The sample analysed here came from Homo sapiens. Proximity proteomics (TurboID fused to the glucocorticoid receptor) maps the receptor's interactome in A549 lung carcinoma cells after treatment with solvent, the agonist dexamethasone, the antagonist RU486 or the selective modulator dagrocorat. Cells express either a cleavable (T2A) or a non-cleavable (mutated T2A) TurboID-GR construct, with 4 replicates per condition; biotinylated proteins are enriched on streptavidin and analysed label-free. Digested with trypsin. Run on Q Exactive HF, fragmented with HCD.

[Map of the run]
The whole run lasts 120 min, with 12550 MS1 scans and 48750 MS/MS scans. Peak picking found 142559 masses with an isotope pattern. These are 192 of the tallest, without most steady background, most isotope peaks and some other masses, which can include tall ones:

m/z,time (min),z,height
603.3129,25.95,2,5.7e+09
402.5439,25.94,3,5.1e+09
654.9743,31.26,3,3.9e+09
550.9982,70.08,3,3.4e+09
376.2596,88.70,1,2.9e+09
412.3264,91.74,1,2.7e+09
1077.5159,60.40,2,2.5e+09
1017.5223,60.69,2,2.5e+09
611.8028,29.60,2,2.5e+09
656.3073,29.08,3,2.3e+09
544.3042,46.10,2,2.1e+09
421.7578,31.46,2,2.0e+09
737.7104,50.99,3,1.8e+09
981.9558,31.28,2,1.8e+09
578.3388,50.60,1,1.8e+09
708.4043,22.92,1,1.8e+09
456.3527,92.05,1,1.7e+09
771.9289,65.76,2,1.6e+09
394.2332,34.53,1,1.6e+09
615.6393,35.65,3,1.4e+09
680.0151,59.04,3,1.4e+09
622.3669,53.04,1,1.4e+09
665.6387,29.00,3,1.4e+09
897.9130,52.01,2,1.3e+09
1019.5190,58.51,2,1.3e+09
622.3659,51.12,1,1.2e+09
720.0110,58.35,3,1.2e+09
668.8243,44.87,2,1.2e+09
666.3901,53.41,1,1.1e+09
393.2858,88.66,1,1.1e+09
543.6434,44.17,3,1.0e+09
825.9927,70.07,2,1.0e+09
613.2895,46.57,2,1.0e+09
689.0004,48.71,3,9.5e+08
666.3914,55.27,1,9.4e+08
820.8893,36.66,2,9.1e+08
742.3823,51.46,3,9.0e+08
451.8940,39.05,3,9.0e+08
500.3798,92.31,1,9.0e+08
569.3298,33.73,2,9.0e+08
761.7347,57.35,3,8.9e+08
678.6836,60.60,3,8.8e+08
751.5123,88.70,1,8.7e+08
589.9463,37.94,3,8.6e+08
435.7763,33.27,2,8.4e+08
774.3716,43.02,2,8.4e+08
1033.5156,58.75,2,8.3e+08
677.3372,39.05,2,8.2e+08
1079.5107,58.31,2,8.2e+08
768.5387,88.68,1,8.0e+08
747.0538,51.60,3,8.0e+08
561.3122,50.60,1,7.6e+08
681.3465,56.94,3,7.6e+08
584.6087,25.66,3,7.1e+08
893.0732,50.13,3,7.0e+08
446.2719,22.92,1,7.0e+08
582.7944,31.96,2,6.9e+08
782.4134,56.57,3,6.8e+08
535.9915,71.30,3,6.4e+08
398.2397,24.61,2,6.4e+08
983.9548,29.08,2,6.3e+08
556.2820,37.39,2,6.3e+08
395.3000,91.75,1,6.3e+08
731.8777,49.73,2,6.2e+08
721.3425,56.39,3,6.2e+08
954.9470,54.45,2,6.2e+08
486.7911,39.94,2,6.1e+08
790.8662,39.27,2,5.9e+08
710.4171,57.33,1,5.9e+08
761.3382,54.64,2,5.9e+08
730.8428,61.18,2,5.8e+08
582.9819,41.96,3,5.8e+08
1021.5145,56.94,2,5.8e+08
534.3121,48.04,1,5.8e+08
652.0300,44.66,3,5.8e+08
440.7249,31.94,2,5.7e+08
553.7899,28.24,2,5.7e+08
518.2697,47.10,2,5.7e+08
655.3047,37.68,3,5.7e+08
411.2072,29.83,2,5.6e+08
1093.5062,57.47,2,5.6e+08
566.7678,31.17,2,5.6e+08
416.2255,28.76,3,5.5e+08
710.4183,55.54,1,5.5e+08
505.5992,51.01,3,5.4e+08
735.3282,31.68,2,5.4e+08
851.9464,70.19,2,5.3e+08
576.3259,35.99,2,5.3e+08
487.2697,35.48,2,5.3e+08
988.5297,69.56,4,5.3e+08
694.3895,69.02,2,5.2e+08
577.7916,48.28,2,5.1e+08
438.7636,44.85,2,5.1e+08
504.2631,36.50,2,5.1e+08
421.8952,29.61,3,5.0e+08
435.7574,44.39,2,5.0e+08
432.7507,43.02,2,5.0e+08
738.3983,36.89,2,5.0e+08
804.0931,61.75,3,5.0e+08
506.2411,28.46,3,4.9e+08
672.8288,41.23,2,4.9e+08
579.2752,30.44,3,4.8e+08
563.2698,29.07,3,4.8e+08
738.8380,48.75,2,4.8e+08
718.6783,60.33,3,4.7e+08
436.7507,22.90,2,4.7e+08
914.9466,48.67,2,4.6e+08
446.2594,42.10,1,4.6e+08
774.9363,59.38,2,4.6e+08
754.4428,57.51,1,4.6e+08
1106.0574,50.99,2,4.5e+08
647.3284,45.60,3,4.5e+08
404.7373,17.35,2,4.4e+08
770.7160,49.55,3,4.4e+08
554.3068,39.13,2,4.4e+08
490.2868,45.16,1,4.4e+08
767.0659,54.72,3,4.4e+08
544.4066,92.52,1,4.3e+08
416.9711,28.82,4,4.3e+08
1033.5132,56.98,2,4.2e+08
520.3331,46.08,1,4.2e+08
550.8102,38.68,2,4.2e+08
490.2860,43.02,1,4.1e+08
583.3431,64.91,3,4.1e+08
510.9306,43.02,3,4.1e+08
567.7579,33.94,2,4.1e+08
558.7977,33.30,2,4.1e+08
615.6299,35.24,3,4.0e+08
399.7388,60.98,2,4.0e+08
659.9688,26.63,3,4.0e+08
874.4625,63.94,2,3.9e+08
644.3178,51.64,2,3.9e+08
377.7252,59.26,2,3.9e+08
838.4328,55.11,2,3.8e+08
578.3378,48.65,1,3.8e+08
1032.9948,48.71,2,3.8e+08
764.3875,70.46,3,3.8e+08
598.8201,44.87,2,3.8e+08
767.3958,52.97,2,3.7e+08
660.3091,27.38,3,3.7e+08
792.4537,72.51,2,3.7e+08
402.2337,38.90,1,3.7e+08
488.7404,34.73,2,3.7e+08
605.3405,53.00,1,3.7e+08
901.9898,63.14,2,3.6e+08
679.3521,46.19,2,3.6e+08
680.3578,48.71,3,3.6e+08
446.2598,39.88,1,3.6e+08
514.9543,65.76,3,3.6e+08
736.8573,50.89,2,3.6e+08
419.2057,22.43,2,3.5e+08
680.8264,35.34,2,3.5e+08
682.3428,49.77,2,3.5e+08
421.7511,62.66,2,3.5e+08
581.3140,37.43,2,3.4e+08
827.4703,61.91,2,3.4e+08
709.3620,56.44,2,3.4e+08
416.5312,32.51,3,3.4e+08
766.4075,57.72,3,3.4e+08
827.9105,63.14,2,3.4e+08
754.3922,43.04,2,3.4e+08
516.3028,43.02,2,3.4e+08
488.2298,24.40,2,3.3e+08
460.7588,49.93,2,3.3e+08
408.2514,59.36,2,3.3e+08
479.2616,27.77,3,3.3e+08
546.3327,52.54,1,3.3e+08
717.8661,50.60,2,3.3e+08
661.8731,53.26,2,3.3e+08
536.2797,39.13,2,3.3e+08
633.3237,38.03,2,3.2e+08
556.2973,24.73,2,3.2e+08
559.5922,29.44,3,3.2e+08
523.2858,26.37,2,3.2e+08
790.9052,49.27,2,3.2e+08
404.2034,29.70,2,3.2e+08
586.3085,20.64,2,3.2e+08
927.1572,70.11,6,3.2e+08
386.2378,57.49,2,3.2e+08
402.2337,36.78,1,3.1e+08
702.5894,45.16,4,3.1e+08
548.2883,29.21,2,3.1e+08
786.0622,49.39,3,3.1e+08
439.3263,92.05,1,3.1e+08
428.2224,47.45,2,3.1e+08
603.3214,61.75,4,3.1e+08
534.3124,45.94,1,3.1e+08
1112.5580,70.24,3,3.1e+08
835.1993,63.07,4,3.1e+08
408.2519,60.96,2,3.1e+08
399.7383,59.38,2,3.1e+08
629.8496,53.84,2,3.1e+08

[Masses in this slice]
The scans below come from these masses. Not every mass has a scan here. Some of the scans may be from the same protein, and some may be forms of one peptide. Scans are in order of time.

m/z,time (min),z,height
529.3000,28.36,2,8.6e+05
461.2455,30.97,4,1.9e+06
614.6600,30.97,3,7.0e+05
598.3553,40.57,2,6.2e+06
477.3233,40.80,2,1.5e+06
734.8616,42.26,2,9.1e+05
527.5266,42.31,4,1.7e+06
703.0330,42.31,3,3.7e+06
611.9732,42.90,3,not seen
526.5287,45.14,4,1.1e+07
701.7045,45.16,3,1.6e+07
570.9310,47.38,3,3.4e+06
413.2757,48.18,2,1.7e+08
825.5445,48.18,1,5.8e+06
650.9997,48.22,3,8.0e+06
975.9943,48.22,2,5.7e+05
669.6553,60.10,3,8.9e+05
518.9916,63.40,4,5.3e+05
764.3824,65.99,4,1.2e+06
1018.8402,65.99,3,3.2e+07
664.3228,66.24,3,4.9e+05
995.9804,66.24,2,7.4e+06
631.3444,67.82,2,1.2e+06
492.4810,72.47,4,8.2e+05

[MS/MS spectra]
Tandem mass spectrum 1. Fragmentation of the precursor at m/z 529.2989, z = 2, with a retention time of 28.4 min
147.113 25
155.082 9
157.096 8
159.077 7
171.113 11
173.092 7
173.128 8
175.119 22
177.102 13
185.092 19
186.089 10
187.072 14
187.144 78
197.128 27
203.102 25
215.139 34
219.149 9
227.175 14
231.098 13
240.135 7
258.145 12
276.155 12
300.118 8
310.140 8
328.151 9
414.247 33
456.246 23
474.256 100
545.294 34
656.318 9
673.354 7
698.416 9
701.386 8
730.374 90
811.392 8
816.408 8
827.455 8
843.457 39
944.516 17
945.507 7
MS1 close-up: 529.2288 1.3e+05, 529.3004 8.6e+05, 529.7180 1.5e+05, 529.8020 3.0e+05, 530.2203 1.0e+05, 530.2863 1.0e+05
Fragment annotation: y1 at 147.11, y2 at 276.16, y4 at 474.26, y5 at 545.29, y6 at 673.35, y7 at 730.37, y8 at 843.46, b2 at 215.14, y2-H2O at 258.15, y4-H2O at 456.25, b2-H2O at 197.13, a2 at 187.14, internal IG at 171.11, internal GQ at 186.09, internal TE-CO at 203.10, internal TE at 231.10, internal PTE-H2O at 310.14, internal PTE at 328.15
Top candidate: ITIGQAPTEK
Conf.: secure, 99%
From: C-1-tetrahydrofolate synthase, cytoplasmic (MTHFD1, P11586)

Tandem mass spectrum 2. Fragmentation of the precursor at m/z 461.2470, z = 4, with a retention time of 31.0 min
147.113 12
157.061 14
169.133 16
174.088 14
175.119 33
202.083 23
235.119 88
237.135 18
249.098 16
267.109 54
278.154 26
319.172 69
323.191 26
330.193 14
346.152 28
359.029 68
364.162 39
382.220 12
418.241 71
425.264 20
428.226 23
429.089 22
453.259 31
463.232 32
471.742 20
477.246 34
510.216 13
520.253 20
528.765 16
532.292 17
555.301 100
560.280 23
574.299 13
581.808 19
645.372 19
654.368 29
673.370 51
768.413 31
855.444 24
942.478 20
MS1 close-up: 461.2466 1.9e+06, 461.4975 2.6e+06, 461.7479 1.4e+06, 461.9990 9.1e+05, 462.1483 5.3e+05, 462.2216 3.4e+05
Fragment annotation: y1 at 175.12, y3 at 319.17, y4 at 418.24, y5 at 555.30, y5++ at 278.15, y6 at 654.37, y7 at 768.41, y8 at 855.44, y8++ at 428.23, y9 at 942.48, y9++ at 471.74, y10++ at 528.77, b4 at 477.25, b5 at 574.30, b6 at 673.37, y9-NH3++ at 463.23, y10-NH3++ at 520.25, b3-H2O at 330.19, a6 at 645.37, internal NS-CO at 174.09, internal NS at 202.08, internal PH at 235.12, internal VH at 237.14, internal HE-H2O at 249.10, internal HE at 267.11, internal PHE-H2O at 346.15, internal PHE at 364.16, internal PHEPV at 560.28
Top candidate: IPHEPVINSSNVHVGSR
Conf.: secure, 99%
From: Zinc finger protein 638 (ZNF638, Q14966)

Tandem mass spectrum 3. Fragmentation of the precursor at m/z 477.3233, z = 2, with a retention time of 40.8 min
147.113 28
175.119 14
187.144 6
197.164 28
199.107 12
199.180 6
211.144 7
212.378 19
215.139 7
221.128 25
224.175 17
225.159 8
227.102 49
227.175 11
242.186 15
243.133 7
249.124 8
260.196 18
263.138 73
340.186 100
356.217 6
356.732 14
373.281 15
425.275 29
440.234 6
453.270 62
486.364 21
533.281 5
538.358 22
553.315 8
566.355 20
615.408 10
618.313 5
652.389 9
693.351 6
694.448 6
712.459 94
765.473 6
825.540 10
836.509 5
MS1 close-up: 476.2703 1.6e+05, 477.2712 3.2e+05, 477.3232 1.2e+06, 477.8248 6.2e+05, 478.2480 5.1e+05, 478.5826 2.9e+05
Fragment annotation: y1 at 147.11, y2 at 260.20, y3 at 373.28, y4 at 486.36, y5 at 615.41, y6 at 712.46, y6++ at 356.73, y7 at 825.54, b2 at 242.19, b6 at 694.45, b2-H2O at 224.18, b2-NH3 at 225.16, internal LPE at 340.19, internal ELL at 356.22, internal LPEL at 453.27, internal PELLL at 566.36
Top candidate: KLPELLLK
Conf.: secure, 99%
From: Acetyl-CoA carboxylase 1 (ACACA, Q13085)

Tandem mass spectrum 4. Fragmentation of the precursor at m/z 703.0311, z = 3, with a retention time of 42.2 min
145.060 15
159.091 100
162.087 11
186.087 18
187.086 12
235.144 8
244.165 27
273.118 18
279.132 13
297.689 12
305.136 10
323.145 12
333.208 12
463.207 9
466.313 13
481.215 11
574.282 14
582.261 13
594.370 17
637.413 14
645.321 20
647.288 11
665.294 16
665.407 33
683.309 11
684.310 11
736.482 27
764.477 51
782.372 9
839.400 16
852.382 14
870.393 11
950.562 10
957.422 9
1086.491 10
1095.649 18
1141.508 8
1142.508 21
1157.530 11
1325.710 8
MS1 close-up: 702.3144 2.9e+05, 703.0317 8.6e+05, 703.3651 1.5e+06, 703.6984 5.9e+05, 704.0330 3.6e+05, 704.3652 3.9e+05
Fragment annotation: y2 at 244.17, y5 at 574.28, y6 at 645.32, y7 at 782.37, y8 at 839.40, y10 at 1086.49, y11 at 1157.53, b4 at 466.31, b5 at 594.37, b5++ at 297.69, b6 at 665.41, b6++ at 333.21, b7 at 764.48, b8 at 950.56, b12 at 1325.71, y5-NH3++ at 279.13, a6 at 637.41, a7 at 736.48, W immonium at 159.09
Top candidate: RIPVQAVWAGW[Trp->Kynurenin]GHASENPK
Conf.: probable, 90%
From: Acetyl-CoA carboxylase 1 (ACACA, Q13085) (or a close relative)

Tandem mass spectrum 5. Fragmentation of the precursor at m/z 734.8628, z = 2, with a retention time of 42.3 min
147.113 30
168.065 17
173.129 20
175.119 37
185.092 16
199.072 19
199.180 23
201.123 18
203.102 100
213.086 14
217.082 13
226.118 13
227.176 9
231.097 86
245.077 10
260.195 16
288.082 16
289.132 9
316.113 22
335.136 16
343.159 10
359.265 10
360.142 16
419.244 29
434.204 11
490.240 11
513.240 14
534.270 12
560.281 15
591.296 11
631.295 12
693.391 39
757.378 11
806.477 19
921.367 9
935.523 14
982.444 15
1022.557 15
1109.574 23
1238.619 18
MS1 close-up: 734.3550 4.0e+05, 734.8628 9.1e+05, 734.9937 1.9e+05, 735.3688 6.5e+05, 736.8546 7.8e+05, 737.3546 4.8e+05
Fragment annotation: y1 at 147.11, y2 at 260.20, y3 at 359.27, y6 at 693.39, y7 at 806.48, y8 at 935.52, y9 at 1022.56, y10 at 1109.57, y11 at 1238.62, b2 at 231.10, b3 at 360.14, b2-H2O at 213.09, a2 at 203.10, internal ES-H2O at 199.07, internal ES at 217.08, internal GNY at 335.14, internal GNYV at 434.20
Top candidate: TEESSELGNYVIK
Conf.: secure, 99%
From: YEATS domain-containing protein 2 (YEATS2, Q9ULM3)

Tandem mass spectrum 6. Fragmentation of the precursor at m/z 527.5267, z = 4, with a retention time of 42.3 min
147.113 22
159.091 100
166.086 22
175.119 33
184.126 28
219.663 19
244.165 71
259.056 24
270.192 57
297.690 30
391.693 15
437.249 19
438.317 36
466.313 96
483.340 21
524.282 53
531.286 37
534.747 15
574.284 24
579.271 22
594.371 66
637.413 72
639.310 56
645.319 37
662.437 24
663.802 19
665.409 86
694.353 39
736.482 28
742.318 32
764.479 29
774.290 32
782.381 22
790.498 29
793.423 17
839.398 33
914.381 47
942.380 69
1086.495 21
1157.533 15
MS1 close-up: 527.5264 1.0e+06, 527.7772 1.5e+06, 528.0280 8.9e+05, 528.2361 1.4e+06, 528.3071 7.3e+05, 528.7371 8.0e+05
Same neutral mass as scan 4, in a different charge state and at about the same time. Recurring here: scan 4's b7, y2, y5, y6, y7, y8, y10 and y11.
Fragment annotation: y1 at 147.11, y2 at 244.17, y5 at 574.28, y6 at 645.32, y7 at 782.38, y7++ at 391.69, y8 at 839.40, y10 at 1086.50, y11 at 1157.53, y11++ at 579.27, b2 at 270.19, b3++ at 184.13, b4 at 466.31, b5 at 594.37, b5++ at 297.69, b6 at 665.41, b7 at 764.48, y10-H2O++ at 534.75, y12-NH3++ at 663.80, b3-H2O++ at 175.12, a4 at 438.32, a6 at 637.41, a7 at 736.48, W immonium at 159.09
Top candidate: RIPVQAVWAGW[Trp->Kynurenin]GHASENPK
Conf.: probable, 85%
Lower-ranked matches: another sequence or form (outside chance, 15%)
From: Acetyl-CoA carboxylase 1 (ACACA, Q13085) (or a close relative)

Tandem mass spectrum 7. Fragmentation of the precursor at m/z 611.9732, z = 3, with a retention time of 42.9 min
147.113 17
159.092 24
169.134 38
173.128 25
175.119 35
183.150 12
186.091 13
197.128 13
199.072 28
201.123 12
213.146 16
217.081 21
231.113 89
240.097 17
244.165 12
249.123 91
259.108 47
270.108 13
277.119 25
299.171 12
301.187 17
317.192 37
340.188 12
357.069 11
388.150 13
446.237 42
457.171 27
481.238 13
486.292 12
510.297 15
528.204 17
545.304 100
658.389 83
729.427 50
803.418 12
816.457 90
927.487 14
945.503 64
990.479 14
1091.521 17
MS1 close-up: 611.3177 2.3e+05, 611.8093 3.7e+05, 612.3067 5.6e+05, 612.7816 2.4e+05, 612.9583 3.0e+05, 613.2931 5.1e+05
Fragment annotation: no ion series assigned
Top candidate: unidentified

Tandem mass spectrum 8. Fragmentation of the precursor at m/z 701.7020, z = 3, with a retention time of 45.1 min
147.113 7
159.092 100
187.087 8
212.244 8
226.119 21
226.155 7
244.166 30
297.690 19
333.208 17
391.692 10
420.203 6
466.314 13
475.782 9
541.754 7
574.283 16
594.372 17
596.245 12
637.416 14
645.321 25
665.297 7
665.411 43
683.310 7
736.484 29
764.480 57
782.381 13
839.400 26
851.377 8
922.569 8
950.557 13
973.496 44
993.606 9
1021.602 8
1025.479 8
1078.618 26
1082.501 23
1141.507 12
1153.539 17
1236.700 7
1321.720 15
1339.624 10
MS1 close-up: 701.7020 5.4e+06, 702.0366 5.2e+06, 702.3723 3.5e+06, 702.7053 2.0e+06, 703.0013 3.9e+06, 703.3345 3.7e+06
Relative to scan 4, the neutral mass is about 3.99 Da lighter. Shared peaks include scan 4's b6++, b7, b8, y2, y5, y6, y7 and y8. Moved by the same mass: scan 4's b12 to 1321.72, y10 to 1082.50, y11 to 1153.54.
Fragment annotation: y1 at 147.11, y2 at 244.17, y5 at 574.28, y6 at 645.32, y7 at 782.38, y7++ at 391.69, y8 at 839.40, y8++ at 420.20, y9 at 1025.48, y10 at 1082.50, y10++ at 541.75, y11 at 1153.54, y12 at 1339.62, b4 at 466.31, b5 at 594.37, b5++ at 297.69, b6 at 665.41, b6++ at 333.21, b7 at 764.48, b8 at 950.56, b8++ at 475.78, b9 at 1021.60, b10 at 1078.62, b12 at 1321.72, y2-H2O at 226.16, a6 at 637.42, a7 at 736.48, a8 at 922.57, a9 at 993.61, W immonium at 159.09
Top candidate: RIPVQAVWAGWGHASENPK
Conf.: secure, 99%
From: Acetyl-CoA carboxylase 1 (ACACA, Q13085) (or a close relative)

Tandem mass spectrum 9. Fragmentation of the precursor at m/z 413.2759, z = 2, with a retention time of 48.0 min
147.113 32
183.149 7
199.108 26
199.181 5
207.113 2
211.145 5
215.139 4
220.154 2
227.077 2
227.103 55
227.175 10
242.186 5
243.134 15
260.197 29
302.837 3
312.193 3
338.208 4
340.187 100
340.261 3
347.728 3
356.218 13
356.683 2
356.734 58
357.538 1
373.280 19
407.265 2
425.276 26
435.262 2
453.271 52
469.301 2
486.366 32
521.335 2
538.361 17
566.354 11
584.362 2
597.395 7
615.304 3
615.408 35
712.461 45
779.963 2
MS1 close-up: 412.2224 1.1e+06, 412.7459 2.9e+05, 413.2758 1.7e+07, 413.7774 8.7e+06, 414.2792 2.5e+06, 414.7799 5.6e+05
Against scan 3, this peptide measures about 128.09 Da lighter. Recurring here: scan 3's y1, y2, y3, y4, y5, y6 and y6++. Shifted by that mass: that scan's b6 to 566.35 (b5 here).
Fragment annotation: y1 at 147.11, y2 at 260.20, y3 at 373.28, y4 at 486.37, y5 at 615.41, y6 at 712.46, y6++ at 356.73, b2 at 211.15, b3 at 340.19, b4 at 453.27, b5 at 566.35, y2-H2O at 242.19, y5-H2O at 597.40, y6-H2O++ at 347.73, b4-H2O at 435.26, a2 at 183.15, a3 at 312.19, a4 at 425.28, a5 at 538.36, internal PE-CO at 199.11, internal LL-CO at 199.18, internal EL-CO at 215.14, internal PE at 227.10, internal LL at 227.18, internal EL at 243.13, internal ELL-H2O at 338.21, internal LLL at 340.26, internal ELL at 356.22, internal ELLL at 469.30
Top candidate: LPELLLK
Conf.: secure, 98%
From: Acetyl-CoA carboxylase 1 (ACACA, Q13085) (or a close relative)

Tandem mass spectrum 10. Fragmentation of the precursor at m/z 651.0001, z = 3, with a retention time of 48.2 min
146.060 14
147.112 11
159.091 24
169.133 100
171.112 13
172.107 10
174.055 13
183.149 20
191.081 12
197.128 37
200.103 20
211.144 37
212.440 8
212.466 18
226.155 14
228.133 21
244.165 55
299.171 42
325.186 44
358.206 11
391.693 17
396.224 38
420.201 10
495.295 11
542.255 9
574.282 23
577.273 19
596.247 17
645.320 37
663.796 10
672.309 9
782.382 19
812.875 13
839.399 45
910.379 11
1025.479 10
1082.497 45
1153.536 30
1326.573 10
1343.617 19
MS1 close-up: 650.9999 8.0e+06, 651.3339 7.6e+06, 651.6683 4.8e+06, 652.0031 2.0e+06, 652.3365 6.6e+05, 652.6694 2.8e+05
Relative to scan 4, the neutral mass is about 156.09 Da lighter. The peaks in common include scan 4's y2, y5, y6, y7 and y8.
Fragment annotation: y1 at 147.11, y2 at 244.17, y3 at 358.21, y5 at 574.28, y6 at 645.32, y7 at 782.38, y7++ at 391.69, y8 at 839.40, y8++ at 420.20, y9 at 1025.48, y10 at 1082.50, y11 at 1153.54, y11++ at 577.27, y12 at 1343.62, y12++ at 672.31, b2 at 211.14, y2-H2O at 226.16, y12-NH3 at 1326.57, y12-NH3++ at 663.80, y15-NH3++ at 812.88, a2 at 183.15, internal PV-CO at 169.13, internal AV at 171.11, internal QA-CO at 172.11, internal PV at 197.13, internal QA at 200.10, internal VQ at 228.13, internal VQA at 299.17, internal PVQ at 325.19, internal PVQA at 396.22, internal PVQAV at 495.30, W immonium at 159.09
Top candidate: IPVQAVW[Trp->Kynurenin]AGWGHASENPK
Conf.: probable, 90%
From: Acetyl-CoA carboxylase 1 (ACACA, Q13085) (or a close relative)

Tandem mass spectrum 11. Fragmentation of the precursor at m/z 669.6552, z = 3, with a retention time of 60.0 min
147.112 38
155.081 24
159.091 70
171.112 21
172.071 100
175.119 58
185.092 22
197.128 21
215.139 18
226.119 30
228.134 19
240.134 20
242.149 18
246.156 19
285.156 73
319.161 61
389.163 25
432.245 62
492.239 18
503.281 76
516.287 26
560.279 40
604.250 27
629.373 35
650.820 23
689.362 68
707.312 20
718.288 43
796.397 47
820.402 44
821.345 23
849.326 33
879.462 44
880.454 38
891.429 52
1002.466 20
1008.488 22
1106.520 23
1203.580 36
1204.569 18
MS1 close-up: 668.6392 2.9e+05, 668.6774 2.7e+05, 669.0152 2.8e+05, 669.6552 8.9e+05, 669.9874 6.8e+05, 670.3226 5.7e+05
Fragment annotation: y1 at 147.11, y3 at 319.16, y4 at 432.25, y5 at 503.28, y6 at 689.36, y7 at 820.40, y10 at 1106.52, y11 at 1203.58, y12++ at 650.82, b2 at 172.07, b3 at 285.16, b7 at 707.31, y9-NH3 at 1002.47, internal GP at 155.08, internal GI at 171.11, internal PS at 185.09, internal GIA at 242.15, internal AMW at 389.16, W immonium at 159.09
Top candidate: NGIAFM[Oxidation]GPPSQAMWALGDK
Conf.: secure, 99%
From: Acetyl-CoA carboxylase 1 (ACACA, Q13085)

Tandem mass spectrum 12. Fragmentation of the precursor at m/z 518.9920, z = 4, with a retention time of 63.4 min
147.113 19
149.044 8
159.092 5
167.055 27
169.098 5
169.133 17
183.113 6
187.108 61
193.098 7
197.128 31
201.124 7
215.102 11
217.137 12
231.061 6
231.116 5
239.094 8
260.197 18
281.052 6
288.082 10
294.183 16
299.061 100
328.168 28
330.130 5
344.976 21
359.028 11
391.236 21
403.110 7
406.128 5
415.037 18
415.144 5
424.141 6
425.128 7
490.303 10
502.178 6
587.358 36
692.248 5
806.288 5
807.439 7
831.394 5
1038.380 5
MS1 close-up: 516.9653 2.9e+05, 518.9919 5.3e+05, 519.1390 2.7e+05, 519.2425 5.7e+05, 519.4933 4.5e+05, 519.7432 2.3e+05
Fragment annotation: y1 at 147.11, y2 at 260.20, y3 at 391.24, y4 at 490.30, y5 at 587.36, y5++ at 294.18, y7 at 807.44, b2 at 215.10, b3 at 330.13, a2 at 187.11, internal PVM at 328.17
Top candidate: DVDDGLQAAEEVGYPVMIK + an aluminium ion in place of three protons (+23.958 Da) (site open)
Conf.: probable, 90%
From: Acetyl-CoA carboxylase 1 (ACACA, Q13085)

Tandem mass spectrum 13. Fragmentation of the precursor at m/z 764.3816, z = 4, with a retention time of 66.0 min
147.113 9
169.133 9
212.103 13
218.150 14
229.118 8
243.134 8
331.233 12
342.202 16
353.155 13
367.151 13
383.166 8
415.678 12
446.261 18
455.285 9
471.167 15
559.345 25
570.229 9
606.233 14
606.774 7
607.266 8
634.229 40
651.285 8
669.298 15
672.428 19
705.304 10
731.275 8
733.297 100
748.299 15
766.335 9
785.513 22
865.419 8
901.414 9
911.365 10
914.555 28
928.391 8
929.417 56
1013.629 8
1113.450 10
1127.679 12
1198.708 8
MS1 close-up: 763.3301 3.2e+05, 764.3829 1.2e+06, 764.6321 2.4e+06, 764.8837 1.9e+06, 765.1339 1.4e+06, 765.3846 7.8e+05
Fragment annotation: y1 at 147.11, y2 at 218.15, y3 at 331.23, y4 at 446.26, y5 at 559.35, y6 at 672.43, y7 at 785.51, y8 at 914.56, y9 at 1013.63, y11 at 1198.71, b4 at 471.17, b5 at 634.23, b6 at 733.30, b6++ at 367.15, b7++ at 415.68, b8 at 929.42, b5-CH4SO at 570.23, b6-CH4SO at 669.30, b8-CH4SO at 865.42, a5 at 606.23, a6 at 705.30, internal PN at 212.10, internal VE at 229.12, internal EL at 243.13, internal VEL at 342.20, internal GPNN at 383.17, internal VELI at 455.29
Top candidate: M[Oxidation]ADHYVPVPGGPNNNNYANVELILDIAK
Conf.: secure, 99%
From: Acetyl-CoA carboxylase 1 (ACACA, Q13085)

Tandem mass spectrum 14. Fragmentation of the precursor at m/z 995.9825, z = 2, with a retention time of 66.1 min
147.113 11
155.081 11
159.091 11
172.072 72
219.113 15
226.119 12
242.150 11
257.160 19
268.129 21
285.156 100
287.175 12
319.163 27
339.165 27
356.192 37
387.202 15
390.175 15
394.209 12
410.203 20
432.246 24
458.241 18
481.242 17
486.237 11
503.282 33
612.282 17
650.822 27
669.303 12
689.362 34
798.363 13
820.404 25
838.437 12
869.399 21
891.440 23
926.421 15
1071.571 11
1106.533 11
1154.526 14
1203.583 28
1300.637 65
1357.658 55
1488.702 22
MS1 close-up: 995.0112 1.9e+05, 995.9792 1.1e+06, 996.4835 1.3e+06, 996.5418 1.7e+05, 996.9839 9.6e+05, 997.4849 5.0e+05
Relative to scan 11, this peptide measures about 15.99 Da lighter. Shared peaks include that scan's y3, y4, y5, y6, y7, y10, y11 and y12++.
Fragment annotation: y1 at 147.11, y3 at 319.16, y4 at 432.25, y5 at 503.28, y6 at 689.36, y7 at 820.40, y8 at 891.44, y10 at 1106.53, y11 at 1203.58, y12 at 1300.64, y12++ at 650.82, y13 at 1357.66, b2 at 172.07, b3 at 285.16, b4 at 356.19, b3-NH3 at 268.13, b4-NH3 at 339.17, b5-NH3 at 486.24, b12-NH3 at 1154.53, a3 at 257.16, internal GP at 155.08, internal AF at 219.11, internal GIA at 242.15, internal PPSQ at 410.20, internal PPSQA at 481.24, internal PPSQAM at 612.28, W immonium at 159.09
Top candidate: NGIAFMGPPSQAMWALGDK
Conf.: secure, 99%
From: Acetyl-CoA carboxylase 1 (ACACA, Q13085)

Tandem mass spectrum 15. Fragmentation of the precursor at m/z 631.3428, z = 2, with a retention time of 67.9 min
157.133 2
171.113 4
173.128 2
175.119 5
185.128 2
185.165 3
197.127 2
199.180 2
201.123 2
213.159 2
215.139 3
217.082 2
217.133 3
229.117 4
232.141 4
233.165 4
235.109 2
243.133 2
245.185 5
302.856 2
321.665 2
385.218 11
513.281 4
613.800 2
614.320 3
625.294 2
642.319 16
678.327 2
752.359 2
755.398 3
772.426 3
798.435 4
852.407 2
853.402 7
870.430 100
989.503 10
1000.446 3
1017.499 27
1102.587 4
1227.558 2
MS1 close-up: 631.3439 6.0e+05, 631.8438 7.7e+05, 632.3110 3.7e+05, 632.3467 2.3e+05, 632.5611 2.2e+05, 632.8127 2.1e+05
Fragment annotation: y2 at 245.19, b3 at 385.22, b4 at 513.28, b5 at 642.32, b5++ at 321.67, b6 at 755.40, b7 at 870.43, b8 at 1017.50, b5-NH3 at 625.29, b7-H2O at 852.41, b7-NH3 at 853.40, a8 at 989.50, internal LD-CO at 201.12, internal EL-CO at 215.14, internal LD at 229.12, internal EL at 243.13
Top candidate: RLDQELDFIL
Conf.: secure, 99%
From: Nuclear pore glycoprotein p62 (NUP62, P37198)

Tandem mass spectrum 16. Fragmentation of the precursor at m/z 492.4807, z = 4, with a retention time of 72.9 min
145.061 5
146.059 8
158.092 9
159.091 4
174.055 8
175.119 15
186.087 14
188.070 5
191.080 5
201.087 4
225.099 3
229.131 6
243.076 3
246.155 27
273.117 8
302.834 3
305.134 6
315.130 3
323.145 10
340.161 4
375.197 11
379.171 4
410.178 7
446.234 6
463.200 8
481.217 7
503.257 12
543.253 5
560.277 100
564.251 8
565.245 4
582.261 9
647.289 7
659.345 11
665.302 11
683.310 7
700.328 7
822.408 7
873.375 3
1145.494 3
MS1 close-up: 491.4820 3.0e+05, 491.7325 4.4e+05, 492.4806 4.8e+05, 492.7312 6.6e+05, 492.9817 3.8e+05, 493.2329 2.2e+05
Fragment annotation: y1 at 175.12, y2 at 246.16, y3 at 375.20, y4 at 446.23, y5 at 503.26, y6 at 560.28, y7 at 659.35, y8 at 822.41, b2 at 186.09, b3 at 323.15, b4 at 410.18, b5 at 481.22, b6 at 582.26, b7 at 683.31, b8 at 873.38, b11 at 1145.49, y2-NH3 at 229.13, y6-NH3 at 543.25, b3-H2O at 305.13, b5-H2O at 463.20, b6-H2O at 564.25, b7-H2O at 665.30, a2 at 158.09, internal SG at 145.06, internal AE at 201.09, internal HS at 225.10, internal SGQ at 273.12, internal GGAE at 315.13, W immonium at 159.09
Top candidate: NAHSATTW[Trp->Kynurenin]SGQYVGGAEAR
Conf.: probable, 90%
From: Streptavidin (P22629, Streptomyces avidinii), a common contaminant

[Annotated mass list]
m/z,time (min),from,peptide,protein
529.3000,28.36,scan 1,ITIGQAPTEK,MTHFD1
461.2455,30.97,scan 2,IPHEPVINSSNVHVGSR,ZNF638
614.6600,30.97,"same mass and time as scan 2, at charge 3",IPHEPVINSSNVHVGSR,ZNF638
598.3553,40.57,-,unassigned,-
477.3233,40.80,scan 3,KLPELLLK,ACACA
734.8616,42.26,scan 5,TEESSELGNYVIK,YEATS2
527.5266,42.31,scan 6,RIPVQAVWAGW[Trp->Kynurenin]GHASENPK,ACACA (or a close relative)
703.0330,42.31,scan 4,RIPVQAVWAGW[Trp->Kynurenin]GHASENPK,ACACA (or a close relative)
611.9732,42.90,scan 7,unassigned,-
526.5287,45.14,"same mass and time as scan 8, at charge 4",RIPVQAVWAGWGHASENPK,ACACA (or a close relative)
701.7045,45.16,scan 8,RIPVQAVWAGWGHASENPK,ACACA (or a close relative)
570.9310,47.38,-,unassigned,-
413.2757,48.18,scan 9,LPELLLK,ACACA (or a close relative)
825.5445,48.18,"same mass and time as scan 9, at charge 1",LPELLLK,ACACA (or a close relative)
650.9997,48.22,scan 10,IPVQAVW[Trp->Kynurenin]AGWGHASENPK,ACACA (or a close relative)
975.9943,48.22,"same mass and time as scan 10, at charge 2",IPVQAVW[Trp->Kynurenin]AGWGHASENPK,ACACA (or a close relative)
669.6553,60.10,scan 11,NGIAFM[Oxidation]GPPSQAMWALGDK,ACACA
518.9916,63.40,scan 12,"DVDDGLQAAEEVGYPVMIK and an aluminium ion in place of three protons (+23.958 Da), position not fixed by the fragments",ACACA
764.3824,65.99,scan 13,M[Oxidation]ADHYVPVPGGPNNNNYANVELILDIAK,ACACA
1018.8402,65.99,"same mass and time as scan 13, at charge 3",M[Oxidation]ADHYVPVPGGPNNNNYANVELILDIAK,ACACA
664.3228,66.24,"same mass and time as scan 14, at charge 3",NGIAFMGPPSQAMWALGDK,ACACA
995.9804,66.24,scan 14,NGIAFMGPPSQAMWALGDK,ACACA
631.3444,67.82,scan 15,RLDQELDFIL,NUP62
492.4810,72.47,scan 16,NAHSATTW[Trp->Kynurenin]SGQYVGGAEAR,"Streptavidin (P22629) of Streptomyces avidinii, a contaminant"

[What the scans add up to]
- Scans 3, 4, 6, 8, 9, 10, 11, 12, 13 and 14: 7 peptides of Acetyl-CoA carboxylase 1 (ACACA, Q13085). These scans cover residues 171-243 and 293-311 of its 2346 residues. 3 of the peptides could also come from a close relative.